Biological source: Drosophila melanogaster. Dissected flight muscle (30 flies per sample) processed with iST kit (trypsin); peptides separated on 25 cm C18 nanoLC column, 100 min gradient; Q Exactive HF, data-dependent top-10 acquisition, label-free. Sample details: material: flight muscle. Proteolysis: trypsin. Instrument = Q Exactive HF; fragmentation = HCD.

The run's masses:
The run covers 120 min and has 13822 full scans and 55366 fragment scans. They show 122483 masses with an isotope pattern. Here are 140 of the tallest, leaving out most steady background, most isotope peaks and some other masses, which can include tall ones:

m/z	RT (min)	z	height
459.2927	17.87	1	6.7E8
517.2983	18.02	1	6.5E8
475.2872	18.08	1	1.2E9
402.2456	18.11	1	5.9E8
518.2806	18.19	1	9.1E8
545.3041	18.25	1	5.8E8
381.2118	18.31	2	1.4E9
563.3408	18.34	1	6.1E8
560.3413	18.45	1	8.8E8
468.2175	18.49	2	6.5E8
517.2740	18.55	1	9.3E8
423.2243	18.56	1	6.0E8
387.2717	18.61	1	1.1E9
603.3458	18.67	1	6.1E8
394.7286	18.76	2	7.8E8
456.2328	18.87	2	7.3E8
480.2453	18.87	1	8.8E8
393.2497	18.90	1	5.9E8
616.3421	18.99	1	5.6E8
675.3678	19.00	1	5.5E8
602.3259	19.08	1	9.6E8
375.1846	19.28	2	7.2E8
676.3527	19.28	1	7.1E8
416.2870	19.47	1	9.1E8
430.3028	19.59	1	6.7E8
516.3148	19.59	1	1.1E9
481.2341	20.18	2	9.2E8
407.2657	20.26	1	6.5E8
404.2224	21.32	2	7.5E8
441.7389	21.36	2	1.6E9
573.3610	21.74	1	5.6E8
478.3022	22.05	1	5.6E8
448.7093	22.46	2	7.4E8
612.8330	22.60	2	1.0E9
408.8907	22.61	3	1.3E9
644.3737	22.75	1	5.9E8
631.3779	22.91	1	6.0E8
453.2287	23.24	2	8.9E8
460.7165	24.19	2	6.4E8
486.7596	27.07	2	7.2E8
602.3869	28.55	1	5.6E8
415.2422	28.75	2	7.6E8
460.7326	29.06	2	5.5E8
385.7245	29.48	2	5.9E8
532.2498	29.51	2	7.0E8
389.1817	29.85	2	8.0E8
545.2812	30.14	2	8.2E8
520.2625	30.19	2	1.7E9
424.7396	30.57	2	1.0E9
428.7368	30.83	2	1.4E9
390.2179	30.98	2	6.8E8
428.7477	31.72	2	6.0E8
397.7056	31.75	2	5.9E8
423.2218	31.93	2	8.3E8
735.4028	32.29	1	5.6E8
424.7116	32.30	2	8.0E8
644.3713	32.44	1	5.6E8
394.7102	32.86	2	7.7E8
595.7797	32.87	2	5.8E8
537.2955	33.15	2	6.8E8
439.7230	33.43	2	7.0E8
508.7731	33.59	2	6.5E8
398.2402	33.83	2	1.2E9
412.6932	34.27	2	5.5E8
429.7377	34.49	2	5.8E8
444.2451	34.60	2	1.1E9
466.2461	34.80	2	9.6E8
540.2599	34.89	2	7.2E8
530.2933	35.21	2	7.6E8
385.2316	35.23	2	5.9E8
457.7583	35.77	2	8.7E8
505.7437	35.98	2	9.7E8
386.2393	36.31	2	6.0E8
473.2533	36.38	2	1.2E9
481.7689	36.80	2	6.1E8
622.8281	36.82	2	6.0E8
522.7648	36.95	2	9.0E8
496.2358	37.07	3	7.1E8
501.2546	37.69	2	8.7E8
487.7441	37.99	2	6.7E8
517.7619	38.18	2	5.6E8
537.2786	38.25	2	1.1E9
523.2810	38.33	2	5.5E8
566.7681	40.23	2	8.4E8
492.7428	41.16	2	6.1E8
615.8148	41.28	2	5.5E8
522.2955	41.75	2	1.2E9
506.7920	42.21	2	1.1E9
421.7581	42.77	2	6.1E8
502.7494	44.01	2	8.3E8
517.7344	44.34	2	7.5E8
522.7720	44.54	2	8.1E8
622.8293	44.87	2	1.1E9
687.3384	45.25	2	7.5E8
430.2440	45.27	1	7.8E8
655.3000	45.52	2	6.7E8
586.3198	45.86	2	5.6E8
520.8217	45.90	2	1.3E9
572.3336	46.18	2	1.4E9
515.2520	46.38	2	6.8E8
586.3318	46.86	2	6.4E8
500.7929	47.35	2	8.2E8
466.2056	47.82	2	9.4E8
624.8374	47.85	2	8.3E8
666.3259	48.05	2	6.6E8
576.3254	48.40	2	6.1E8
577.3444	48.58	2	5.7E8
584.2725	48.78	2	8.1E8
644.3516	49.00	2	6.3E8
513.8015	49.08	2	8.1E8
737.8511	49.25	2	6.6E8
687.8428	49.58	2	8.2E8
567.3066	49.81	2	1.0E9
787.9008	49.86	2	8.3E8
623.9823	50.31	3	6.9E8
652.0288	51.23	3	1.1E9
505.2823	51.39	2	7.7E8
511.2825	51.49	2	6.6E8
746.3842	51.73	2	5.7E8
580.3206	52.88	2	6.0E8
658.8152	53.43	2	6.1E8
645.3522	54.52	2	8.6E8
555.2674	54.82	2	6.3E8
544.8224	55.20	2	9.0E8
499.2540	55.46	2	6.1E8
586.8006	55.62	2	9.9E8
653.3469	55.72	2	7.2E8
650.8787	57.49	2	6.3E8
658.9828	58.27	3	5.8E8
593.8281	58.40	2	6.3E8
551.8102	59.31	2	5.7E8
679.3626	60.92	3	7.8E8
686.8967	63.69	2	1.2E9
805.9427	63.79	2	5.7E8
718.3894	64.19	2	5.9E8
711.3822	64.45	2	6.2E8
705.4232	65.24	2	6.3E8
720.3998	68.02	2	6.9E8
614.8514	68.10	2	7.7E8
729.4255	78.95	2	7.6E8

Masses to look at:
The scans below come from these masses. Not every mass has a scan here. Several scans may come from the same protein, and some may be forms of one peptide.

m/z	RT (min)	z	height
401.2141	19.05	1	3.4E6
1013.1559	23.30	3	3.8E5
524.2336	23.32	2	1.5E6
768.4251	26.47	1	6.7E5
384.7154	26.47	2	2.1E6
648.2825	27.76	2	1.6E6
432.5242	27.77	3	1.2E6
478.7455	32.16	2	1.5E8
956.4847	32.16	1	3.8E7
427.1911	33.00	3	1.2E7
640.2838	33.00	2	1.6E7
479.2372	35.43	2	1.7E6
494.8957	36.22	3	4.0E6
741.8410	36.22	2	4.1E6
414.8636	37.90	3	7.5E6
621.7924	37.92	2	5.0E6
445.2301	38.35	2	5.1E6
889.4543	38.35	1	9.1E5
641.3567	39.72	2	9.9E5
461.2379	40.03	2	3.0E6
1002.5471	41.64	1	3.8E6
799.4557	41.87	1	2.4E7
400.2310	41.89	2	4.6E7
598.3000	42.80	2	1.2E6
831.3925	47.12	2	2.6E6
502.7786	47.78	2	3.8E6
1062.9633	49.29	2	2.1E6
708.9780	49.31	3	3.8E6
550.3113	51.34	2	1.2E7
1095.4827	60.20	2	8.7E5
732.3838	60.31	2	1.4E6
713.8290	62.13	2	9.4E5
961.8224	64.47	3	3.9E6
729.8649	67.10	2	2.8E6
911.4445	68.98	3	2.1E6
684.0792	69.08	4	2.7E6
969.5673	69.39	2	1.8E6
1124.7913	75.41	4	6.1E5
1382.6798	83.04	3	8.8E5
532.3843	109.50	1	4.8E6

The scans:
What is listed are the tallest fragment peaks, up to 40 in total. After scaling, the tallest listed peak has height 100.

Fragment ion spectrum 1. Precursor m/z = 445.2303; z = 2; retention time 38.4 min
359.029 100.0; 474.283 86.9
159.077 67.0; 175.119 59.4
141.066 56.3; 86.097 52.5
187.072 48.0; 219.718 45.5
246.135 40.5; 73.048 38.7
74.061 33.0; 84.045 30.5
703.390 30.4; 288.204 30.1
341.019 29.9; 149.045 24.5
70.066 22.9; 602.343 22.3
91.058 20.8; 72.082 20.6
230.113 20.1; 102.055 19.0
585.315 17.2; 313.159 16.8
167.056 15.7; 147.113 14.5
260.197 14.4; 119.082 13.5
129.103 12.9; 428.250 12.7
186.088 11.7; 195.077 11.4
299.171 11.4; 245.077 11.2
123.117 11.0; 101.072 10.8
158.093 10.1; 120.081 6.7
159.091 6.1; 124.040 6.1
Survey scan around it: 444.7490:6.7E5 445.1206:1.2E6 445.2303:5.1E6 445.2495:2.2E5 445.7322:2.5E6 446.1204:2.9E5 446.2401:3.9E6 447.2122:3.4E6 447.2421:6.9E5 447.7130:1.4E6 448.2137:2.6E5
Annotation: [(474.283, "y3"), (159.077, "a2"), (175.119, "y1"), (86.097, "immonium L/I"), (187.072, "b2"), (74.061, "immonium T"), (84.045, "immonium E-H2O"), (703.390, "y5"), (288.204, "y2"), (602.343, "y4"), (102.055, "immonium E"), (585.315, "y4-NH3"), (101.072, "immonium Q"), (158.093, "y1-NH3"), (159.091, "immonium W")]
Peptide call: GETQWIR
Estimated probability: 99%
Source protein: Neuroglian (Nrg, P20241)

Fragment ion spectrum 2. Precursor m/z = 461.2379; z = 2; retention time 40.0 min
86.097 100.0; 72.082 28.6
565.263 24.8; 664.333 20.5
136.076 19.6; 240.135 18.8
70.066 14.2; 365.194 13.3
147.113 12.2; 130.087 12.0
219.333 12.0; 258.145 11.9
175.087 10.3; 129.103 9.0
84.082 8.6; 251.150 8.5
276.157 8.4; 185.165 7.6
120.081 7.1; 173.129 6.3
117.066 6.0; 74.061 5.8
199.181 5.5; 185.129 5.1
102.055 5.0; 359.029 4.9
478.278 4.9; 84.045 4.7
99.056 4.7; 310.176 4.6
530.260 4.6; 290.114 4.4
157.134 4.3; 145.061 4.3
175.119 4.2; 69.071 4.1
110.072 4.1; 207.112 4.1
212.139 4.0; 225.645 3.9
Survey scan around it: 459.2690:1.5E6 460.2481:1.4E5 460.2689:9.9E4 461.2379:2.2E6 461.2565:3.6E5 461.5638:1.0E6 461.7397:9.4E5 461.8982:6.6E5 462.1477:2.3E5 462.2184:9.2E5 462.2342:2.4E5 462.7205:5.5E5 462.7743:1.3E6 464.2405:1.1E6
Annotation: [(664.333, "y5"), (240.135, "b2-H2O"), (147.113, "y1"), (130.087, "y1-NH3"), (258.145, "b2"), (129.103, "y1-H2O"), (84.082, "immonium K-NH3"), (276.157, "y2"), (102.055, "immonium E"), (84.045, "immonium E-H2O")]
Peptide call: KEMEKEK
Estimated probability: 70%
Source protein: Uncharacterized protein (Dmel\CG33235, Q7KV35), if the peptide is right

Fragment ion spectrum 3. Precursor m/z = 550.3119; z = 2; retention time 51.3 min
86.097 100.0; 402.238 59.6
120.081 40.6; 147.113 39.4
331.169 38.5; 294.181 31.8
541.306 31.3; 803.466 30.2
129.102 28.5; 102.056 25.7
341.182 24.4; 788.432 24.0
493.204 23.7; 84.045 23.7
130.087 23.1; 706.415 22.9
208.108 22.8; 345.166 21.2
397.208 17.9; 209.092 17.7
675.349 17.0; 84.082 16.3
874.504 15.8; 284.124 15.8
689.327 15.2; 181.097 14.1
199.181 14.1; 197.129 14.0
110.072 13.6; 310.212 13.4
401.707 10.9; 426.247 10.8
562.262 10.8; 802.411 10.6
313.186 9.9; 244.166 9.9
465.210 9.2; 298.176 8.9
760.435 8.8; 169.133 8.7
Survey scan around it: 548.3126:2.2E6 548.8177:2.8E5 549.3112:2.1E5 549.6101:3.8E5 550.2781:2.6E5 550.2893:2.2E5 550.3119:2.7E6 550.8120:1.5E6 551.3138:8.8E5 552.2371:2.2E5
Annotation: [(86.097, "immonium L/I"), (402.238, "y7++"), (120.081, "immonium F"), (147.113, "y1"), (294.181, "y2"), (541.306, "precursor-H2O++"), (803.466, "y7"), (129.102, "y1-H2O"), (102.056, "immonium E"), (788.432, "b8-H2O"), (84.045, "immonium E-H2O"), (130.087, "y1-NH3"), (706.415, "y6"), (208.108, "b2-H2O"), (397.208, "internal PGEL"), (209.092, "b2-NH3"), (675.349, "b7-H2O"), (84.082, "immonium K-NH3"), (874.504, "y8"), (284.124, "internal PGE"), (562.262, "b6-H2O")]
Peptide call: QPAPGELLFK
Estimated probability: 99%
Source protein: Neuroglian (Nrg, P20241)

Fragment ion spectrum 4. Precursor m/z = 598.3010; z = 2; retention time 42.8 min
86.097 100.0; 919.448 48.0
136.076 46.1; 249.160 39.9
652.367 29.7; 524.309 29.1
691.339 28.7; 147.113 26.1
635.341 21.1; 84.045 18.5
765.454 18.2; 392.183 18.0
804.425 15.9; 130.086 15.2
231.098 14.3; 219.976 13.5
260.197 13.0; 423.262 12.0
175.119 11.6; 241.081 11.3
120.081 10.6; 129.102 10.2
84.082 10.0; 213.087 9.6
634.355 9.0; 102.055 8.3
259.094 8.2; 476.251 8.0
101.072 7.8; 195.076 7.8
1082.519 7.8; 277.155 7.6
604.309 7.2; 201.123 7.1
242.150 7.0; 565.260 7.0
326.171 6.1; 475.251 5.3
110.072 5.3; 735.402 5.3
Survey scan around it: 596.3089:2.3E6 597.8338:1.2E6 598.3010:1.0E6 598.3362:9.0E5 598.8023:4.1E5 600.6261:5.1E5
Annotation: [(86.097, "immonium L/I"), (919.448, "y8"), (136.076, "immonium Y"), (249.160, "a2"), (691.339, "y6"), (84.045, "immonium E-H2O"), (392.183, "b3"), (804.425, "y7"), (175.119, "y1"), (102.055, "immonium E"), (476.251, "y4"), (101.072, "immonium Q"), (1082.519, "y9"), (277.155, "b2"), (604.309, "y5"), (201.123, "internal LS")]
Peptide call: LYDLSQTAER
Estimated probability: 99%
Source protein: CDP-diacylglycerol--glycerol-3-phosphate 3-phosphatidyltransferase (PGS1, Q8SYL0)

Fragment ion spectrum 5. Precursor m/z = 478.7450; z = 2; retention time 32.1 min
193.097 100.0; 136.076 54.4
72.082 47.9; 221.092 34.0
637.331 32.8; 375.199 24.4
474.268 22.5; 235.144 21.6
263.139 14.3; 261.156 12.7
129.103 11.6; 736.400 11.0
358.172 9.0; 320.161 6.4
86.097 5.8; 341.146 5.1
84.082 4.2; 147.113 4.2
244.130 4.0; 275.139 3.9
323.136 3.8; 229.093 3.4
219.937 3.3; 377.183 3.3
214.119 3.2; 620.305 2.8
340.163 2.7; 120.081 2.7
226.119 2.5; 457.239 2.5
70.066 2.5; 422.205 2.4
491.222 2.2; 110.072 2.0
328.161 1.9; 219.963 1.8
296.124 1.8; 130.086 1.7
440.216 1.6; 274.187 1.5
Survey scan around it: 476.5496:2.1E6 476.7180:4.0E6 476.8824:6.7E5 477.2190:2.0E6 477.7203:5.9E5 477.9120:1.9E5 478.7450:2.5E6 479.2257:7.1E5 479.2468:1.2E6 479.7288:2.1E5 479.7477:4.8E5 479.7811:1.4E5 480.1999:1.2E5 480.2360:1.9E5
Annotation: [(193.097, "a2"), (136.076, "immonium Y"), (72.082, "immonium V"), (221.092, "b2"), (637.331, "y5"), (375.199, "y3"), (474.268, "y4"), (235.144, "internal YV-CO"), (263.139, "internal YV"), (261.156, "y2"), (129.103, "y1-H2O"), (736.400, "y6"), (358.172, "y3-NH3"), (320.161, "b3"), (84.082, "immonium K-NH3"), (147.113, "y1"), (244.130, "y2-NH3"), (229.093, "internal NN"), (377.183, "internal YVN"), (214.119, "internal VN"), (620.305, "y5-NH3"), (457.239, "y4-NH3"), (491.222, "internal YVNN"), (328.161, "internal VNN"), (130.086, "y1-NH3")]
Peptide call: GYVYVNNK
Estimated probability: 99%
Source protein: NADH dehydrogenase (ubiquinone) 23 kDa subunit (ND-23, Q9VF27)

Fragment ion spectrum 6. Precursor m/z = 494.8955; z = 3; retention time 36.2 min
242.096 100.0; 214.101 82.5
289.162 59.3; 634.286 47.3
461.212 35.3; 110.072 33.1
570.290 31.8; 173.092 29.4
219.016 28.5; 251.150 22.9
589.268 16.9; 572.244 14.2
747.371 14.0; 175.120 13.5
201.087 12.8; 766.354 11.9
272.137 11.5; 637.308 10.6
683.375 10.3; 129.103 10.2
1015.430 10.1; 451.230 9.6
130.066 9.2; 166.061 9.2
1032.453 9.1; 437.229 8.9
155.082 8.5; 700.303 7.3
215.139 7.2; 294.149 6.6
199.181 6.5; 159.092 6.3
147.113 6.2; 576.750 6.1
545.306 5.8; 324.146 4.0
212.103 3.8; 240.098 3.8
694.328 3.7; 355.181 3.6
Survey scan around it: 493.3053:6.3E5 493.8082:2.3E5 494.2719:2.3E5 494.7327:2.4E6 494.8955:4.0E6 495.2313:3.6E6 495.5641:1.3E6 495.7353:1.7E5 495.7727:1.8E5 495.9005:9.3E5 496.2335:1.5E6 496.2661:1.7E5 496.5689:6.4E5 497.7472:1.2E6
Annotation: [(289.162, "y2"), (461.212, "y4"), (110.072, "immonium H"), (173.092, "a2"), (251.150, "internal IH"), (589.268, "y5"), (572.244, "y5-NH3"), (175.120, "y1"), (201.087, "b2"), (766.354, "b6"), (272.137, "y2-NH3"), (637.308, "b5"), (1015.430, "y8-NH3"), (451.230, "b4"), (1032.453, "y8"), (437.229, "internal IHW"), (700.303, "y6-NH3"), (159.092, "immonium W"), (576.750, "y9-NH3++"), (324.146, "internal HW")]
Peptide call: AEIHWEQQGDNR
Estimated probability: 99%
Source protein: Neuroglian (Nrg, P20241)

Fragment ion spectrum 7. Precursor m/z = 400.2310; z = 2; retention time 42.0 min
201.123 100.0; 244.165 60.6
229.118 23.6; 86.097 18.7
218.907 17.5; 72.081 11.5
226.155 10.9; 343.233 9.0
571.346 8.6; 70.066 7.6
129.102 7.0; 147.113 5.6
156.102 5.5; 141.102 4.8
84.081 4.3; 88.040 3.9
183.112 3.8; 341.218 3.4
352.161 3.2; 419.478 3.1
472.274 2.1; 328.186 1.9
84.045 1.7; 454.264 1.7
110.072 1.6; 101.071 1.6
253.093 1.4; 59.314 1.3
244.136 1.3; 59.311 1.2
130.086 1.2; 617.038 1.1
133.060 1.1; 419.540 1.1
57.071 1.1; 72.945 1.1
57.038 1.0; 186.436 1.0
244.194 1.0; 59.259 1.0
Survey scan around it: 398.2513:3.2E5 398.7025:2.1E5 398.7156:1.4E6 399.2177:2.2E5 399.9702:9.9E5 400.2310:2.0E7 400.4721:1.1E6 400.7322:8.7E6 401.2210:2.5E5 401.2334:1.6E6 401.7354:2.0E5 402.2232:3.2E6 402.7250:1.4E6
Annotation: [(201.123, "a2"), (244.165, "y2"), (229.118, "b2"), (86.097, "immonium L/I"), (72.081, "immonium V"), (226.155, "y2-H2O"), (343.233, "y3"), (571.346, "y5"), (70.066, "immonium P"), (129.102, "y1-H2O"), (147.113, "y1"), (84.081, "immonium K-NH3"), (88.040, "a1"), (472.274, "y4"), (328.186, "b3"), (84.045, "immonium E-H2O"), (454.264, "y4-H2O"), (130.086, "y1-NH3")]
Peptide call: DIVEVPK
Estimated probability: 99%
Source protein: NADH dehydrogenase (ubiquinone) 23 kDa subunit (ND-23, Q9VF27)

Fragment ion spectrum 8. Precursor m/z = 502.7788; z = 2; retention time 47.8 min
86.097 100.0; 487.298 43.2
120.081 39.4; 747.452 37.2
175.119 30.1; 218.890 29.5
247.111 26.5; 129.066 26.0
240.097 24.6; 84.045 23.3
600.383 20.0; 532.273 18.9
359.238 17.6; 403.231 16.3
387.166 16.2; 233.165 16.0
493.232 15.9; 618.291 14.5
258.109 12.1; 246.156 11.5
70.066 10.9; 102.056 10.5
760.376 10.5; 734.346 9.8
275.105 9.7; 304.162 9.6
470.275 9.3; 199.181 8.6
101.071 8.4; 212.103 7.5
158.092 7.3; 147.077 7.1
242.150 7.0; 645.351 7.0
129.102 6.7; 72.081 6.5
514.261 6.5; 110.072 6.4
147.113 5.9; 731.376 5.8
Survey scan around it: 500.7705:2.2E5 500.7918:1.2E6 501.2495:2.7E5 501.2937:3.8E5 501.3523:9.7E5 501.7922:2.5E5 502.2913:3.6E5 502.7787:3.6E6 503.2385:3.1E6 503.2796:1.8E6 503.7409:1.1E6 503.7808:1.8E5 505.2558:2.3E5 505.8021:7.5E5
Annotation: [(86.097, "immonium L/I"), (487.298, "y4"), (120.081, "immonium F"), (747.452, "y6"), (175.119, "y1"), (240.097, "b2-H2O"), (84.045, "immonium E-H2O"), (600.383, "y5"), (359.238, "y3"), (387.166, "b3-H2O"), (258.109, "b2"), (246.156, "y2"), (102.056, "a1"), (470.275, "y4-NH3"), (101.071, "immonium Q"), (158.092, "y1-NH3"), (242.150, "internal IQ")]
Peptide call: EQFIQLAR
Estimated probability: 99%
Source protein: CDP-diacylglycerol--glycerol-3-phosphate 3-phosphatidyltransferase (PGS1, Q8SYL0)

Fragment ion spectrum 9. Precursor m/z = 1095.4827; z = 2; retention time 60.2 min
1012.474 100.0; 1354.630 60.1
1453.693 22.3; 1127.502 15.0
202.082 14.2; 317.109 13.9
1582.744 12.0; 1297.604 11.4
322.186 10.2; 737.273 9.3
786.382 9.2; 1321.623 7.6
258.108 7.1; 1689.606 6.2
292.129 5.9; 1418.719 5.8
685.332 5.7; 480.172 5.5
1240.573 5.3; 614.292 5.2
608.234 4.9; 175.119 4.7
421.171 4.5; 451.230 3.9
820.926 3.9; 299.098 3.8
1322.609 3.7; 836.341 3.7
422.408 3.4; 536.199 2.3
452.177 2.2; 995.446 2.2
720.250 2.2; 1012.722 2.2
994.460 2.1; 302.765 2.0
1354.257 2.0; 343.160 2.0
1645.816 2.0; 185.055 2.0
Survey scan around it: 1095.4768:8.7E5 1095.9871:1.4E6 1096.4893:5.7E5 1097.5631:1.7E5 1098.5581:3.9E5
Annotation: [(1012.474, "y8"), (1354.630, "y12"), (1453.693, "y13"), (1127.502, "y9"), (202.082, "b2"), (317.109, "b3"), (1582.744, "y14"), (1297.604, "y11"), (322.186, "y2"), (737.273, "b6"), (786.382, "y6"), (258.108, "internal QE"), (292.129, "internal YQ"), (685.332, "y5"), (480.172, "b4"), (1240.573, "y10"), (614.292, "y4"), (608.234, "b5"), (175.119, "y1"), (421.171, "internal YQE"), (451.230, "y3"), (299.098, "b3-H2O"), (836.341, "b7"), (536.199, "internal DYQE"), (452.177, "a4"), (995.446, "y8-NH3"), (720.250, "b6-NH3"), (994.460, "y8-H2O"), (343.160, "internal EVGG"), (185.055, "b2-NH3")]
Peptide call: NSDYQEVGGLDPETAYEFR
Estimated probability: 99%
Source protein: Neuroglian (Nrg, P20241)

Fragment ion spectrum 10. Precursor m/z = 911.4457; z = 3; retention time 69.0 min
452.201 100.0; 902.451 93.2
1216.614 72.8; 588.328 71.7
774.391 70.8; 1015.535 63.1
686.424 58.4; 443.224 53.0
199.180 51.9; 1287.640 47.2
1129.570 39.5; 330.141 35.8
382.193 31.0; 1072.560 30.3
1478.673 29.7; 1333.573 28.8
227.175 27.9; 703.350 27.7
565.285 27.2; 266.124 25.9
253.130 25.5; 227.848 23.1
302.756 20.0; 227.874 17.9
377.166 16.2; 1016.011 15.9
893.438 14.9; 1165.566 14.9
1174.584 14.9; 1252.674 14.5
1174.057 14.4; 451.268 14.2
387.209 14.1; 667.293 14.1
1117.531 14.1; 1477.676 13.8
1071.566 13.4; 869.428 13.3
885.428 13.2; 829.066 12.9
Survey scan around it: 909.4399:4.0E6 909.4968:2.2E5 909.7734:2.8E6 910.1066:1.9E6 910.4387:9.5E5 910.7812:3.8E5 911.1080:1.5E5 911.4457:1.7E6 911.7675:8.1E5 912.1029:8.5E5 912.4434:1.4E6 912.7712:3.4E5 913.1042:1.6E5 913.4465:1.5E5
Annotation: [(902.451, "y7"), (1216.614, "y10"), (588.328, "y4"), (774.391, "y6"), (1015.535, "y8"), (443.224, "internal SNLQ"), (199.180, "a2"), (1287.640, "y11"), (1129.570, "y9"), (227.175, "b2"), (703.350, "y5"), (565.285, "y9++"), (451.268, "y3"), (387.209, "b3"), (885.428, "y7-NH3")]
Peptide call: LLC(+57.02)NGDKWESEIASNLQADHLYR
Estimated probability: 99%
Source protein: NADH dehydrogenase (ubiquinone) 23 kDa subunit (ND-23, Q9VF27)

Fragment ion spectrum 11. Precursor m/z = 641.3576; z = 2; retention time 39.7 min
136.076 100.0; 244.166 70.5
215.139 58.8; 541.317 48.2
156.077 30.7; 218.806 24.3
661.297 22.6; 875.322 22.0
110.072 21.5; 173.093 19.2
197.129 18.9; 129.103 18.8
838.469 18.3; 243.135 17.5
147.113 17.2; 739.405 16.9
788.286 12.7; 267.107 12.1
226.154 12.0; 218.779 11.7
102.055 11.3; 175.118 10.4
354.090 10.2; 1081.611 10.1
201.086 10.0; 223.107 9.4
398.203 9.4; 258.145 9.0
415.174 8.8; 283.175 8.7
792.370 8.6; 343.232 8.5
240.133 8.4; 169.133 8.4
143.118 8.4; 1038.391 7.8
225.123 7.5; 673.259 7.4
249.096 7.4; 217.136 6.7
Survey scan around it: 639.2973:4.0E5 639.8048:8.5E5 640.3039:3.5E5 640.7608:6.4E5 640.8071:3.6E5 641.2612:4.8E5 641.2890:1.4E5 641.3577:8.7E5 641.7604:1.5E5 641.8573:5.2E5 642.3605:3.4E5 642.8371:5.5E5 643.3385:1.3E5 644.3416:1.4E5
Annotation: [(244.166, "y2"), (541.317, "y9++"), (173.093, "a2"), (129.103, "y1-H2O"), (147.113, "y1"), (226.154, "y2-H2O"), (102.055, "immonium E"), (1081.611, "y9"), (201.086, "b2"), (398.203, "internal PK(+57.02)D"), (343.232, "y3")]
Peptide call: AEPK(+57.02)DIVEVPK
Estimated probability: 30%
Close rivals: AEPKDIVE(+57.02)VPK (5%)
The fragments leave the site open.
Source protein: NADH dehydrogenase (ubiquinone) 23 kDa subunit (ND-23, Q9VF27), if the peptide is right

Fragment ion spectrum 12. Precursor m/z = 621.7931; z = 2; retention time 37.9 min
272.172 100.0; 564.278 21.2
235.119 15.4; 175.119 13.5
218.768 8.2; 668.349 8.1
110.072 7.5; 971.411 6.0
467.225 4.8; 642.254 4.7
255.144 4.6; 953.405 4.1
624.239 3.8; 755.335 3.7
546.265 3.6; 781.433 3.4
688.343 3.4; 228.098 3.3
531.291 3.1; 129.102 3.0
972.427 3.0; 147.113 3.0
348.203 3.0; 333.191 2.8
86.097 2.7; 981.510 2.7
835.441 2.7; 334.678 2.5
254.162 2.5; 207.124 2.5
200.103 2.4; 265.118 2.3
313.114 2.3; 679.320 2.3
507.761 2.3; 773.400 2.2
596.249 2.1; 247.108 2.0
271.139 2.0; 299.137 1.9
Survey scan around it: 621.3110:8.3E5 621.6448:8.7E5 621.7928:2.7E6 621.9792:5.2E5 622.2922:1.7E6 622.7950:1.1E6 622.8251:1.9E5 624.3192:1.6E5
Annotation: [(272.172, "y2"), (564.278, "internal PHITD"), (235.119, "internal PH"), (175.119, "y1"), (110.072, "immonium H"), (971.411, "b8"), (467.225, "y8-NH3++"), (642.254, "b5"), (255.144, "y2-NH3"), (953.405, "b8-H2O"), (624.239, "b5-H2O"), (755.335, "b6"), (348.203, "internal PHI"), (86.097, "immonium L/I"), (835.441, "y7"), (254.162, "y2-H2O"), (207.124, "internal PH-CO"), (265.118, "a2")]
Peptide call: EYDPHITDPR
Estimated probability: 99%
Source protein: Neuroglian (Nrg, P20241)

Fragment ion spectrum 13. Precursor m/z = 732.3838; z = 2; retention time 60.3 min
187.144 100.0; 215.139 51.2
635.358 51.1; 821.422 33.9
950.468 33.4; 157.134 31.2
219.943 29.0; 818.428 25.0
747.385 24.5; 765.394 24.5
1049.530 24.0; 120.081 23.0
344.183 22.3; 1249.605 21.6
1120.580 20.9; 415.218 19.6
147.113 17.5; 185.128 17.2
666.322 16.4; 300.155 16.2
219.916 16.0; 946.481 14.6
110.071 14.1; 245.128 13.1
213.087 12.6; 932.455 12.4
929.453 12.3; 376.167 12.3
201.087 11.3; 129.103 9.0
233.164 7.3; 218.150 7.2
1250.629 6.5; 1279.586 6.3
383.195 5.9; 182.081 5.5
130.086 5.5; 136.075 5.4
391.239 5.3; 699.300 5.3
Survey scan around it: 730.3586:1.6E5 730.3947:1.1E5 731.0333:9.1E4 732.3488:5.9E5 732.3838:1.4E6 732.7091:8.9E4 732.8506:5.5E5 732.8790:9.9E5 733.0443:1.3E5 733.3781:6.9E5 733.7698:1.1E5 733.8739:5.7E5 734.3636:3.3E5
Annotation: [(187.144, "a2"), (215.139, "b2"), (635.358, "y5"), (821.422, "y7"), (950.468, "y8"), (747.385, "y6-NH3"), (1049.530, "y9"), (120.081, "immonium F"), (344.183, "b3"), (1249.605, "y11"), (1120.580, "y10"), (415.218, "b4"), (147.113, "y1"), (245.128, "internal PF"), (932.455, "y8-H2O"), (376.167, "internal PFM"), (201.087, "internal EA"), (129.103, "y1-H2O"), (130.086, "y1-NH3"), (391.239, "y3")]
Peptide call: TLEAVEGEPFMLK
Estimated probability: 90%
Source protein: Neuroglian (Nrg, P20241)
Likely interfering peptide: ALDSMQASLEAEAK/2 at m/z 732.36, with b2 185.128, y2 218.150, b3 300.155, y8 818.428, y9 946.481, y12 1279.586

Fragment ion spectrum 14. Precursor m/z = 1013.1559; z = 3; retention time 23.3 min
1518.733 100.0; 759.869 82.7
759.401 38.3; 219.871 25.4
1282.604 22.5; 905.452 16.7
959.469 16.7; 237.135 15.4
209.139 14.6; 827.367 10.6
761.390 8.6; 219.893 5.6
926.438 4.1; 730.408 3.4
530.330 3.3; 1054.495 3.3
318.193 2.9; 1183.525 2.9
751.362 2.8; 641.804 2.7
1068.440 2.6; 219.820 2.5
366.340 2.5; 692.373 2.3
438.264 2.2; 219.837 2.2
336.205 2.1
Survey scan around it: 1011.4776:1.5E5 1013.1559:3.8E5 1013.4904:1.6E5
Annotation: no assignments
Peptide call: unidentified

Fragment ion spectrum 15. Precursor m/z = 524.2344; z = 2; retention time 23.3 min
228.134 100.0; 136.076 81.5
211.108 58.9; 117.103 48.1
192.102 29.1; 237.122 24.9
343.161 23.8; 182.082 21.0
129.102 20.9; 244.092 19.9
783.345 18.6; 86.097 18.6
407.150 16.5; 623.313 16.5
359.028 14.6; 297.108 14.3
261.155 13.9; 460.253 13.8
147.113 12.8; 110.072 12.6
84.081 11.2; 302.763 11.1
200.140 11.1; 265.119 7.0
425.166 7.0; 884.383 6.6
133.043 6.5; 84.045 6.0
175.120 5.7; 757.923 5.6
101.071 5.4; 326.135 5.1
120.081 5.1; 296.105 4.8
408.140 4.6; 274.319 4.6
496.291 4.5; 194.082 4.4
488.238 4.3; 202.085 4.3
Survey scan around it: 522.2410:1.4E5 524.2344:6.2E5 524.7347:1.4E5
Annotation: [(136.076, "immonium Y"), (237.122, "a2"), (129.102, "y1-H2O"), (783.345, "y6"), (623.313, "y5"), (261.155, "y2"), (460.253, "y4"), (147.113, "y1"), (84.081, "immonium K-NH3"), (265.119, "b2"), (884.383, "y7"), (133.043, "immonium C(cam)"), (84.045, "immonium Q-NH3"), (101.071, "immonium Q")]
Peptide call: YTC(+57.02)YAQNK
Estimated probability: 99%
Source protein: Neuroglian (Nrg, P20241)

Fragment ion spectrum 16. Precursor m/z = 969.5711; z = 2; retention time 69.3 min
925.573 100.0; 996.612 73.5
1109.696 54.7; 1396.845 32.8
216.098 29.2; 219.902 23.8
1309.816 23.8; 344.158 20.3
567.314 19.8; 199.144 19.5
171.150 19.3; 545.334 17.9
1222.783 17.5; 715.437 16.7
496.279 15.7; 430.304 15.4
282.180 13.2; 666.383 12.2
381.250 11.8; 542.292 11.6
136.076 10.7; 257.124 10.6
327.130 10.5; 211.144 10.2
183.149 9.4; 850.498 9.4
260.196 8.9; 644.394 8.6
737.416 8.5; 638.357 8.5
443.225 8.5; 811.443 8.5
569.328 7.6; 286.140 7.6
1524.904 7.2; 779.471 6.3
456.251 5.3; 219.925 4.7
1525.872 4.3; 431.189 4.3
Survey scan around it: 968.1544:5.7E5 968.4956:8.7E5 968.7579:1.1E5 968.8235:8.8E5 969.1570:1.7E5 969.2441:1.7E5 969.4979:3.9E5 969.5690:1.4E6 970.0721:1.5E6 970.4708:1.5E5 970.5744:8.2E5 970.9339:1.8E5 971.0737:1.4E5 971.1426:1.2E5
Annotation: [(925.573, "y9"), (996.612, "y10"), (1109.696, "y11"), (1396.845, "y14"), (216.098, "internal SQ"), (1309.816, "y13"), (344.158, "internal SQQ"), (567.314, "internal PIAVDA"), (199.144, "b2"), (171.150, "a2"), (545.334, "y5"), (1222.783, "y12"), (715.437, "y7"), (496.279, "internal PIAVD"), (430.304, "y4"), (282.180, "internal LAP"), (381.250, "internal PIAV"), (542.292, "b5"), (257.124, "internal QQ"), (211.144, "internal PI"), (183.149, "internal PI-CO"), (260.196, "y2"), (644.394, "y6"), (443.225, "internal VSQQ"), (286.140, "internal AVD"), (1524.904, "y15"), (431.189, "internal SQQS")]
Peptide call: VVSQQSSLLAPIAVDAVLK
Estimated probability: 99%
Source protein: T-complex protein 1 subunit delta (CCT4, Q9VK69)

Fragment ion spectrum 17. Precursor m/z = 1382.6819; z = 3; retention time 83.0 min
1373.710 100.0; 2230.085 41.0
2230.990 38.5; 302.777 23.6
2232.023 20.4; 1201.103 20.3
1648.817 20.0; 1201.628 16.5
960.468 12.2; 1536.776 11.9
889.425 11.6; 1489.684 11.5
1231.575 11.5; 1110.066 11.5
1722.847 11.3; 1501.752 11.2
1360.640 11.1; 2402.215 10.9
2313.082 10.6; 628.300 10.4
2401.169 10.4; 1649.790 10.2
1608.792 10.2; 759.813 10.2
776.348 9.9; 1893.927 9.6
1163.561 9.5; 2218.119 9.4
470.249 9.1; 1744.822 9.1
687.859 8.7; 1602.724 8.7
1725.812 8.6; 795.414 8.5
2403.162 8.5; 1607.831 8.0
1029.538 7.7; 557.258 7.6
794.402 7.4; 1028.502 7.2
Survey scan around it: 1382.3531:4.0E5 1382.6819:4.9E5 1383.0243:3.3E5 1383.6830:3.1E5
Annotation: [(1373.710, "y12"), (1201.103, "y22++"), (1536.776, "y13"), (1722.847, "y15"), (2401.169, "y22"), (1163.561, "y10"), (470.249, "y3"), (1725.812, "b17-H2O"), (795.414, "y14-H2O++"), (1607.831, "y14")]
Peptide call: FNGPPSAVIDFDTPEGVPSPVQGLDAYPLGSSAFMLHWK picked at isotope +2
Estimated probability: 40%
Close rivals: FN(+0.98)GPPSAVIDFDTPEGVPSPVQGLDAYPLGSSAFMLHWK picked at isotope +1 (15%)
The extra dalton could be deamidation or an isotope peak.
Source protein: Neuroglian (Nrg, P20241), if the peptide is right

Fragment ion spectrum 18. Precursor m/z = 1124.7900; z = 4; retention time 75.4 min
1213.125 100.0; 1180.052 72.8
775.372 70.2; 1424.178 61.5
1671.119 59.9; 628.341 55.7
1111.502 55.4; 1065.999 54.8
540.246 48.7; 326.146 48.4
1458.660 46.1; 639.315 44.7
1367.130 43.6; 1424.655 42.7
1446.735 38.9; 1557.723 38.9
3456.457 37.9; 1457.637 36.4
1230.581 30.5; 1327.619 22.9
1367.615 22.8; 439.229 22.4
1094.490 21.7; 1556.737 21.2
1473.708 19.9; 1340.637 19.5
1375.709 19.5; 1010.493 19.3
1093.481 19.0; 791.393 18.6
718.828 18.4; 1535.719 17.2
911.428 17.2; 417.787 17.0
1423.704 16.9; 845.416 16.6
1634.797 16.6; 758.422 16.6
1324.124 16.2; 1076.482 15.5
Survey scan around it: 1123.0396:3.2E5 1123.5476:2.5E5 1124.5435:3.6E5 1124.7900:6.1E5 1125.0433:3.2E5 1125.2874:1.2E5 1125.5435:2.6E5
Annotation: [(1180.052, "y19++"), (1111.502, "b11"), (1065.999, "y17++"), (540.246, "b5"), (326.146, "internal PNN"), (639.315, "b6"), (1367.130, "y22++"), (1230.581, "y20++"), (439.229, "internal PNNL"), (1094.490, "b11-NH3"), (1340.637, "y10"), (1093.481, "b11-H2O"), (845.416, "y6"), (1634.797, "y27-H2O++")]
Peptide call: NPDNVVGQGTEPNNLVISWTPMPEIEHNAPNFHYYVSWK picked at isotope +2
Estimated probability: 60%
Source protein: Neuroglian (Nrg, P20241), if the peptide is right

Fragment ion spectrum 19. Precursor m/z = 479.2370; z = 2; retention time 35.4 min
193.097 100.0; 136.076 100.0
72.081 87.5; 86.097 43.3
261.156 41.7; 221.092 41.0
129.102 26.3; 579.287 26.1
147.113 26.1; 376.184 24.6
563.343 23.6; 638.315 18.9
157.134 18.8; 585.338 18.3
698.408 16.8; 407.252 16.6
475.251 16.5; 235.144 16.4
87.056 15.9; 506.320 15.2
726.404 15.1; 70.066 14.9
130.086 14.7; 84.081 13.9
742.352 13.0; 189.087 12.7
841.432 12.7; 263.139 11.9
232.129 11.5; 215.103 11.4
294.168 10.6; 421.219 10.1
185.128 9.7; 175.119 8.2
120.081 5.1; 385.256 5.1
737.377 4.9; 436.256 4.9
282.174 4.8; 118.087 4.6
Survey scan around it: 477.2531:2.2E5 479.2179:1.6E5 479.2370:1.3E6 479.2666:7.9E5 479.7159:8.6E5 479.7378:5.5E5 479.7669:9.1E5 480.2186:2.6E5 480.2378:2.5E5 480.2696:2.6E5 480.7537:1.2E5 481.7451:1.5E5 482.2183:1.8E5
Compared with scan 5, this peptide measures about 0.98 Da heavier. Shared peaks include scan 5's b2, y1 and y2. Shifted by that mass: scan 5's y3 to 376.184, y4 to 475.251, y5 to 638.315, y6 to 737.377.
Annotation: [(193.097, "a2"), (136.076, "immonium Y"), (72.081, "immonium V"), (261.156, "y2"), (221.092, "b2"), (129.102, "y1-H2O"), (147.113, "y1"), (376.184, "y3"), (638.315, "y5"), (475.251, "y4"), (235.144, "internal YV-CO"), (87.056, "immonium N"), (130.086, "y1-NH3"), (84.081, "immonium K-NH3"), (263.139, "internal YV"), (215.103, "internal VN(+0.98)"), (737.377, "y6")]
Peptide call: GYVYVN(+0.98)NK
Estimated probability: 95%
Source protein: NADH dehydrogenase (ubiquinone) 23 kDa subunit (ND-23, Q9VF27)

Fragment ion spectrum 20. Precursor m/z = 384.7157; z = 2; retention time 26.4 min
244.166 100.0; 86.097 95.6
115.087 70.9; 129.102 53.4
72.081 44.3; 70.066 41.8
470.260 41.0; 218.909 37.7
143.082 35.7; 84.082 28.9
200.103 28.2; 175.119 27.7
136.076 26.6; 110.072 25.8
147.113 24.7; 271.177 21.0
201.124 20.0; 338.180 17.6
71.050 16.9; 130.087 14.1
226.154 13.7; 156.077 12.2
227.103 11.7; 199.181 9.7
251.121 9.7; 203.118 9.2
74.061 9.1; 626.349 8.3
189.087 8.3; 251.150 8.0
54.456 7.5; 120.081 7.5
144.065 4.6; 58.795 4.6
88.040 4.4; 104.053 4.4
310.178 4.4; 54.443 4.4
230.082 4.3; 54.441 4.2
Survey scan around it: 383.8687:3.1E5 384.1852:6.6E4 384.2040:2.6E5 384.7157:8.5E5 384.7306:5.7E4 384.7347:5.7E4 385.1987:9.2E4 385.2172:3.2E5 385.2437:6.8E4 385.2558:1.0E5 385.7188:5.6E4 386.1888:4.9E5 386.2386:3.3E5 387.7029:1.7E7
Annotation: [(244.166, "y2"), (115.087, "a2"), (129.102, "y1-H2O"), (72.081, "immonium V"), (70.066, "immonium P"), (470.260, "y4"), (143.082, "b2"), (84.082, "immonium K-NH3"), (200.103, "b3"), (147.113, "y1"), (130.087, "y1-NH3"), (226.154, "y2-H2O"), (227.103, "internal PE"), (626.349, "y6")]
Peptide call: AAGVPEPK
Estimated probability: 99%
Source protein: Neuroglian (Nrg, P20241)

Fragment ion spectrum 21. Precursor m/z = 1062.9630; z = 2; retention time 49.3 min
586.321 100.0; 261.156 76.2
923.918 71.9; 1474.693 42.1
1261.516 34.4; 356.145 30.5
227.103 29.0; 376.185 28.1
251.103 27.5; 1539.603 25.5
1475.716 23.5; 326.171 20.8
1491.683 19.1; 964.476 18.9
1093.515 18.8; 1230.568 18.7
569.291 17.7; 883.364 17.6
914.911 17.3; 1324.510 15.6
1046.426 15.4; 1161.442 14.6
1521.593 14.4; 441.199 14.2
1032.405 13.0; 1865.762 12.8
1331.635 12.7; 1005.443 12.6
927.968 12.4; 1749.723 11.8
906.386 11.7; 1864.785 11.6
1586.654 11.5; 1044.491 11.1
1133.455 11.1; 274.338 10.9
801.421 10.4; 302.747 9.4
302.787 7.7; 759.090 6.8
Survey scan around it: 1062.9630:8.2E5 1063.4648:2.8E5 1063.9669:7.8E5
Annotation: [(586.321, "y5"), (261.156, "y2"), (923.918, "y16++"), (356.145, "internal PEE"), (227.103, "internal PE"), (376.185, "y3"), (251.103, "a2"), (1539.603, "b13"), (326.171, "internal PLD"), (1491.683, "y13"), (964.476, "y8"), (1093.515, "y9"), (1230.568, "y10"), (569.291, "y5-NH3"), (914.911, "y16-H2O++"), (1324.510, "b11"), (1161.442, "b10"), (1521.593, "b13-H2O"), (1032.405, "b9"), (1005.443, "y17++"), (1749.723, "b15"), (1864.785, "b16"), (1133.455, "a10"), (801.421, "y7")]
Peptide call: DYPEEGGFHEYSQPLDNK
Estimated probability: 99%
Source protein: Neuroglian (Nrg, P20241)

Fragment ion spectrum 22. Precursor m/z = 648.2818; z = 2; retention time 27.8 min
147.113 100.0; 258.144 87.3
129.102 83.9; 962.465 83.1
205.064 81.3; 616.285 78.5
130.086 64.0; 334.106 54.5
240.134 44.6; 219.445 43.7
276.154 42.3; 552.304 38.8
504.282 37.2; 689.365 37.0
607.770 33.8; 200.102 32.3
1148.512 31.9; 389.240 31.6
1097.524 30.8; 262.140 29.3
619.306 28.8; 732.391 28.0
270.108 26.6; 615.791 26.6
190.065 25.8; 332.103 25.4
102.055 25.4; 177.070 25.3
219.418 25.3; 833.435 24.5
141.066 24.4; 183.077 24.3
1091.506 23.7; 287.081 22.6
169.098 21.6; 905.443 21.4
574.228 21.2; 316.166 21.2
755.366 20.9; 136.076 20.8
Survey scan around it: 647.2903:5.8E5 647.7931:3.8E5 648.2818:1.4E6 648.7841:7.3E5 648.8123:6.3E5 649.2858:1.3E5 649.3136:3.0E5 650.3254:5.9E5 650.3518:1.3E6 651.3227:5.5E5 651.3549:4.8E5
Annotation: [(147.113, "y1"), (258.144, "y2-H2O"), (129.102, "y1-H2O"), (962.465, "y8"), (205.064, "b2"), (616.285, "precursor-CH4SO++"), (130.086, "y1-NH3"), (334.106, "b3"), (276.154, "y2"), (552.304, "y4"), (689.365, "y5"), (1148.512, "y10"), (389.240, "y3"), (270.108, "b3-CH4SO"), (102.055, "immonium E"), (177.070, "a2"), (141.066, "b2-CH4SO"), (1091.506, "y9"), (905.443, "y7"), (136.076, "immonium Y")]
Peptide call: M(+15.99)GEGSEHYIEK
Estimated probability: 99%
Source protein: Neuroglian (Nrg, P20241)

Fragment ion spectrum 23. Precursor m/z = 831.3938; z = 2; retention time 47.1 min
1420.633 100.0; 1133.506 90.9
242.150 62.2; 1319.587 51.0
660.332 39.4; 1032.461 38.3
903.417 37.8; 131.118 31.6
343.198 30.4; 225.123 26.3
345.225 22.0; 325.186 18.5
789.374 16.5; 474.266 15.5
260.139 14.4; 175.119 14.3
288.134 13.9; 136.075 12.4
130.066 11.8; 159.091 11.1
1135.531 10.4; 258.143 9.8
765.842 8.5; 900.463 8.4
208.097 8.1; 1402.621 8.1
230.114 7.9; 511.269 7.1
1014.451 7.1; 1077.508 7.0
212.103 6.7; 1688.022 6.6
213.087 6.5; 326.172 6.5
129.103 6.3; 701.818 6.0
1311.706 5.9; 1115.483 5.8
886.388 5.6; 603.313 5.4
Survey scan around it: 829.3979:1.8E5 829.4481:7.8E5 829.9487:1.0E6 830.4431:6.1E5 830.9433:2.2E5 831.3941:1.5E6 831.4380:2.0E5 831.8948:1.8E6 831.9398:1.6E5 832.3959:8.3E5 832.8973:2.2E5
Annotation: [(1420.633, "y12"), (1133.506, "y10"), (242.150, "b2"), (1319.587, "y11"), (660.332, "y6"), (1032.461, "y9"), (903.417, "y8"), (343.198, "b3"), (225.123, "b2-NH3"), (345.225, "y3"), (325.186, "b3-H2O"), (789.374, "y7"), (474.266, "y4"), (260.139, "internal TW-CO"), (175.119, "y1"), (288.134, "internal TW"), (159.091, "immonium W"), (765.842, "y13-H2O++"), (1402.621, "y12-H2O"), (230.114, "internal QT"), (511.269, "b4-H2O"), (1014.451, "y9-H2O"), (212.103, "internal QT-H2O"), (326.172, "b3-NH3"), (701.818, "y12-H2O++"), (886.388, "y8-NH3"), (603.313, "y5")]
Peptide call: IQTWTENEGEEGLR
Estimated probability: 99%
Source protein: Neuroglian (Nrg, P20241)

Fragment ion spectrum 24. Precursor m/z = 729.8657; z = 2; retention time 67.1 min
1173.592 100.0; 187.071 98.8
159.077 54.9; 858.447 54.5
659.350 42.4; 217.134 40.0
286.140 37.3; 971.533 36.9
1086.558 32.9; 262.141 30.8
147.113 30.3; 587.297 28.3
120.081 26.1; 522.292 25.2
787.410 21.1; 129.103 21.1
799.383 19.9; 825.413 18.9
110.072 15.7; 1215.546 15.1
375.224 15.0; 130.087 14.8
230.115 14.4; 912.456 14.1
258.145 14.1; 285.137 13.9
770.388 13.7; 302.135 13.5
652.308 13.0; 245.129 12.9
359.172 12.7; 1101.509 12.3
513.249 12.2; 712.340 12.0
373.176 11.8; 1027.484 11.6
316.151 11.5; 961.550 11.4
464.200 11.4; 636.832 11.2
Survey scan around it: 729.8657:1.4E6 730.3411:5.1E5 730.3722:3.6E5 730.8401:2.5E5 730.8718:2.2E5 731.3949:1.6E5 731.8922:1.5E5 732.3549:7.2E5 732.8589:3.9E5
Annotation: [(1173.592, "y10"), (187.071, "b2"), (159.077, "a2"), (858.447, "y7"), (659.350, "y5"), (286.140, "b3"), (971.533, "y8"), (1086.558, "y9"), (262.141, "y2"), (147.113, "y1"), (587.297, "y10++"), (120.081, "immonium F"), (522.292, "y4"), (787.410, "y6"), (129.103, "y1-H2O"), (110.072, "immonium H"), (375.224, "y3"), (130.087, "y1-NH3"), (258.145, "a3"), (285.137, "internal HF"), (770.388, "y6-NH3"), (302.135, "internal VSD"), (513.249, "internal HFLD"), (316.151, "internal SDL"), (636.832, "y11++")]
Peptide call: DAVSDLAQHFLDK
Estimated probability: 99%
Source protein: T-complex protein 1 subunit delta (CCT4, Q9VK69)

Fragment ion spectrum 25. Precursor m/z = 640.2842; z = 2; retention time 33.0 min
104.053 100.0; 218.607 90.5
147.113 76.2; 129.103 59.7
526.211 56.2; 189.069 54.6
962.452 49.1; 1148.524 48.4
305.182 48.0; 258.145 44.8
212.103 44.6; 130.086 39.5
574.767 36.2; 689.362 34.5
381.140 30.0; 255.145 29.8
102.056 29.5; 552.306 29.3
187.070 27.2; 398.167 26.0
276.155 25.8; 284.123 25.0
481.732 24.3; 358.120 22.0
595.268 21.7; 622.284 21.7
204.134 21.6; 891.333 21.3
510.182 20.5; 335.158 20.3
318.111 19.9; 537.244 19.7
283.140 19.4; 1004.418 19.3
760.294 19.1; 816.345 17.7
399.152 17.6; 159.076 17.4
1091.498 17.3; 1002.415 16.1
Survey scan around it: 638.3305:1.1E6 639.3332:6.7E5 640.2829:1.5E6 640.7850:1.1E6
Against scan 22, the neutral mass is about 16.00 Da lighter. Recurring here: scan 22's y1, y2, y4, y5, y8, y9 and y10. Moved by the same mass: scan 22's b2 to 189.069, b3 to 318.111.
Annotation: [(104.053, "immonium M"), (147.113, "y1"), (129.103, "y1-H2O"), (189.069, "b2"), (962.452, "y8"), (1148.524, "y10"), (258.145, "y2-H2O"), (130.086, "y1-NH3"), (574.767, "y10++"), (689.362, "y5"), (102.056, "immonium E"), (552.306, "y4"), (187.070, "internal GE"), (276.155, "y2"), (481.732, "y8++"), (891.333, "b8"), (318.111, "b3"), (537.244, "y9-H2O++"), (1004.418, "b9"), (159.076, "internal GE-CO"), (1091.498, "y9")]
Peptide call: MGEGSEHYIEK
Estimated probability: 99%
Source protein: Neuroglian (Nrg, P20241)

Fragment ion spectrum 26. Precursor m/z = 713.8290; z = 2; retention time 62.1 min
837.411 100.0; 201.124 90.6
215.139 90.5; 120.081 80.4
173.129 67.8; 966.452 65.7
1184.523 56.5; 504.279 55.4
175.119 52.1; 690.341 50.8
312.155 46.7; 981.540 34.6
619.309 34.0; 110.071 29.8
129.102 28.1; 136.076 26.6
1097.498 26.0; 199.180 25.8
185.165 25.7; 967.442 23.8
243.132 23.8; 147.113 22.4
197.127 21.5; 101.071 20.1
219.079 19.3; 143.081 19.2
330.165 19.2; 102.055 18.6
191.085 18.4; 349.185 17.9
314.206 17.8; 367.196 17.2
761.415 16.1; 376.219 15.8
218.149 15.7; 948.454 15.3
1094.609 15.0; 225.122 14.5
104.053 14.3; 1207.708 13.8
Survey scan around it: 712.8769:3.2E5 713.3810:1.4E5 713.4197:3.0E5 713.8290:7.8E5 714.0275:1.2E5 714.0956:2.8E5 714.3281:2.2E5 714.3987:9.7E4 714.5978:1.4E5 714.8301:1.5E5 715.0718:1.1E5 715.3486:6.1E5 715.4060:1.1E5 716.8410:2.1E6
Annotation: [(837.411, "y7"), (201.124, "internal LS"), (215.139, "a2"), (120.081, "immonium F"), (173.129, "internal LS-CO"), (966.452, "y8"), (1184.523, "y10"), (504.279, "y4"), (175.119, "y1"), (690.341, "y6"), (312.155, "b3-H2O"), (619.309, "y5"), (1097.498, "y9"), (243.132, "b2"), (219.079, "internal SM"), (330.165, "b3"), (102.055, "a1"), (191.085, "internal SM-CO"), (948.454, "y8-H2O"), (225.122, "b2-H2O"), (104.053, "immonium M")]
Peptide call: ELSMEFADITDR
Estimated probability: 99%
Source protein: NADH dehydrogenase (ubiquinone) 23 kDa subunit (ND-23, Q9VF27)

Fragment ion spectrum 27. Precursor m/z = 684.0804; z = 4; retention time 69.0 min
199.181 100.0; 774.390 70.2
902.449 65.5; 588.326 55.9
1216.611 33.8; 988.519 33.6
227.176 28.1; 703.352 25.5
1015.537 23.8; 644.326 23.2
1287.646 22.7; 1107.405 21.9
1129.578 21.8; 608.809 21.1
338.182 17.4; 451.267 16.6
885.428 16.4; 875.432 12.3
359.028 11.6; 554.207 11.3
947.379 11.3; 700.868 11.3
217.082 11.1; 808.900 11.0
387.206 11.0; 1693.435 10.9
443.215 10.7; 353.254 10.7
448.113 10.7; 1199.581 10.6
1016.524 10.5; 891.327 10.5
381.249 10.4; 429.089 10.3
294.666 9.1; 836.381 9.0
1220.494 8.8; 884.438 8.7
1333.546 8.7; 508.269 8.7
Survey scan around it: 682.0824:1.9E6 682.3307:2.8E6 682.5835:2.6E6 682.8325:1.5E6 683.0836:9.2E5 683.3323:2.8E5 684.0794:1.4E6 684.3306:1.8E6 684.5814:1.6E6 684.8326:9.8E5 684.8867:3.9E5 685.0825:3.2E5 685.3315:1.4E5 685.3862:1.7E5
Against scan 10, this peptide measures about 0.98 Da heavier. Recurring here: scan 10's y4, y5, y6, y7, y8, y9, y10 and y11.
Annotation: [(199.181, "a2"), (774.390, "y6"), (902.449, "y7"), (588.326, "y4"), (1216.611, "y10"), (227.176, "b2"), (703.352, "y5"), (1015.537, "y8"), (644.326, "y11++"), (1287.646, "y11"), (1129.578, "y9"), (608.809, "y10++"), (338.182, "y2"), (451.267, "y3"), (885.428, "y7-NH3"), (700.868, "y12++"), (217.082, "internal ES"), (808.900, "y14++"), (387.206, "b3"), (443.215, "y7-NH3++"), (448.113, "internal C(+57.02)N(+0.98)GD"), (1199.581, "y10-NH3"), (294.666, "y4++"), (836.381, "y21+++"), (884.438, "y7-H2O"), (508.269, "y8++")]
Peptide call: LLC(+57.02)N(+0.98)GDKWESEIASNLQADHLYR
Estimated probability: 80%
Close rivals: LLC(+57.02)NGDKWESEIASNLQADHLYR picked at isotope +1 (5%)
The extra dalton could be deamidation or an isotope peak.
Source protein: NADH dehydrogenase (ubiquinone) 23 kDa subunit (ND-23, Q9VF27)

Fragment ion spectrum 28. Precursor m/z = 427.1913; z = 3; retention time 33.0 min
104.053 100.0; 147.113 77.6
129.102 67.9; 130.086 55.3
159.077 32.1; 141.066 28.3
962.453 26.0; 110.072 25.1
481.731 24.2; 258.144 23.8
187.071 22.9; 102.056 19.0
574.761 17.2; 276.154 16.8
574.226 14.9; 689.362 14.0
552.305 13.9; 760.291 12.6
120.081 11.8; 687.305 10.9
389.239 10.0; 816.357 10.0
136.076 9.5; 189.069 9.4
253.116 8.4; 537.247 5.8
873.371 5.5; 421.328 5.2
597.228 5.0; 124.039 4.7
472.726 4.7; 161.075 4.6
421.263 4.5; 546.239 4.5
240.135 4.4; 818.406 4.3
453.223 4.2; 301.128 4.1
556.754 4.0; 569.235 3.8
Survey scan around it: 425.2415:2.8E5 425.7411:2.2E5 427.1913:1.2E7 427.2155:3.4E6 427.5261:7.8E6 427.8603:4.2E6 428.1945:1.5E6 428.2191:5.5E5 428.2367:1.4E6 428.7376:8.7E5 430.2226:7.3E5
Same neutral mass as scan 25, at another charge and at about the same time. The peaks in common include that scan's b2, y1, y2, y4, y5, y8, y8++ and y10++.
Annotation: [(104.053, "immonium M"), (147.113, "y1"), (129.102, "y1-H2O"), (130.086, "y1-NH3"), (159.077, "internal GE-CO"), (962.453, "y8"), (110.072, "immonium H"), (481.731, "y8++"), (258.144, "y2-H2O"), (187.071, "internal GE"), (102.056, "immonium E"), (574.761, "y10++"), (276.154, "y2"), (689.362, "y5"), (552.305, "y4"), (389.239, "y3"), (136.076, "immonium Y"), (189.069, "b2"), (537.247, "y9-H2O++"), (472.726, "y8-H2O++"), (161.075, "a2"), (818.406, "y6"), (453.223, "y7++"), (301.128, "internal HY")]
Peptide call: MGEGSEHYIEK
Estimated probability: 99%
Source protein: Neuroglian (Nrg, P20241)

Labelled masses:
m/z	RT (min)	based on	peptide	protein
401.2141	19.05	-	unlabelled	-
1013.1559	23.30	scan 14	unlabelled	-
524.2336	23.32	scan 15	YTC(+57.02)YAQNK	Nrg
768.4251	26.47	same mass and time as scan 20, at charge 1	AAGVPEPK	Nrg
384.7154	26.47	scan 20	AAGVPEPK	Nrg
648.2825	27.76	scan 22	M(+15.99)GEGSEHYIEK	Nrg
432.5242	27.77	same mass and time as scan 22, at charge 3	M(+15.99)GEGSEHYIEK	Nrg
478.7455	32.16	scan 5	GYVYVNNK	ND-23
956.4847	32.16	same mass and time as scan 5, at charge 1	GYVYVNNK	ND-23
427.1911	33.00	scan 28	MGEGSEHYIEK	Nrg
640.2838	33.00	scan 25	MGEGSEHYIEK	Nrg
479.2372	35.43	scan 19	GYVYVN(+0.98)NK	ND-23
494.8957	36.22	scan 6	AEIHWEQQGDNR	Nrg
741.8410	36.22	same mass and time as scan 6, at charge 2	AEIHWEQQGDNR	Nrg
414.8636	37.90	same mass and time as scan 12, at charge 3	EYDPHITDPR	Nrg
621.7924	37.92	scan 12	EYDPHITDPR	Nrg
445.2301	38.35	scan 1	GETQWIR	Nrg
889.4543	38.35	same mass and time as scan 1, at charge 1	GETQWIR	Nrg
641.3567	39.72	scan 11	AEPK(+57.02)DIVEVPK (only a guess)	ND-23, if the peptide is right
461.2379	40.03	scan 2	KEMEKEK (uncertain)	Uncharacterized protein (Q7KV35), if the peptide is right
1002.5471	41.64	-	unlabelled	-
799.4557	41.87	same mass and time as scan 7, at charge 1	DIVEVPK	ND-23
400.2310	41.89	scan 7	DIVEVPK	ND-23
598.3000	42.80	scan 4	LYDLSQTAER	PGS1
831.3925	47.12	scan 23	IQTWTENEGEEGLR	Nrg
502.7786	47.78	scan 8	EQFIQLAR	PGS1
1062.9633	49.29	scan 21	DYPEEGGFHEYSQPLDNK	Nrg
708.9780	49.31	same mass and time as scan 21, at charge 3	DYPEEGGFHEYSQPLDNK	Nrg
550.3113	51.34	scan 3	QPAPGELLFK	Nrg
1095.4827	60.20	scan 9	NSDYQEVGGLDPETAYEFR	Nrg
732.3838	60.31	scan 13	TLEAVEGEPFMLK	Nrg
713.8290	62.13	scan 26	ELSMEFADITDR	ND-23
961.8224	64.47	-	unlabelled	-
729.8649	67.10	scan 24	DAVSDLAQHFLDK	CCT4
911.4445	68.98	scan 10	LLC(+57.02)NGDKWESEIASNLQADHLYR	ND-23
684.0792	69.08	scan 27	LLC(+57.02)N(+0.98)GDKWESEIASNLQADHLYR (uncertain)	ND-23
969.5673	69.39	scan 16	VVSQQSSLLAPIAVDAVLK	CCT4
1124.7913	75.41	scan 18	NPDNVVGQGTEPNNLVISWTPMPEIEHNAPNFHYYVSWK picked at isotope +2 (uncertain)	Nrg, if the peptide is right
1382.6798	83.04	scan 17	FNGPPSAVIDFDTPEGVPSPVQGLDAYPLGSSAFMLHWK picked at isotope +2 (only a guess)	Nrg, if the peptide is right
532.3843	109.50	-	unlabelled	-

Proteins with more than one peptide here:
- Scans 1, 3, 6, 9, 12, 13, 15, 20, 21, 22, 23, 25 and 28: 11 peptides of Neuroglian (Nrg, P20241). These scans cover residues 34-43, 142-154, 362-369, 498-505, 630-641, 854-867, 967-976, 1001-1011, 1065-1071, 1077-1095 and 1175-1192 of its 1302 residues. Scans 17 and 18 may belong here too.
- Scans 4 and 8: 2 peptides of CDP-diacylglycerol--glycerol-3-phosphate 3-phosphatidyltransferase (PGS1, Q8SYL0). These scans cover residues 256-263 and 463-472 of its 494 residues.
- Scans 5, 7, 10, 19, 26 and 27: 4 peptides of NADH dehydrogenase (ubiquinone) 23 kDa subunit (ND-23, Q9VF27). These scans cover residues 35-61 and 195-217 of its 217 residues. Scan 11 may belong here too.
- Scans 16 and 24: 2 peptides of T-complex protein 1 subunit delta (CCT4, Q9VK69). These scans cover residues 168-186 and 301-313 of its 533 residues.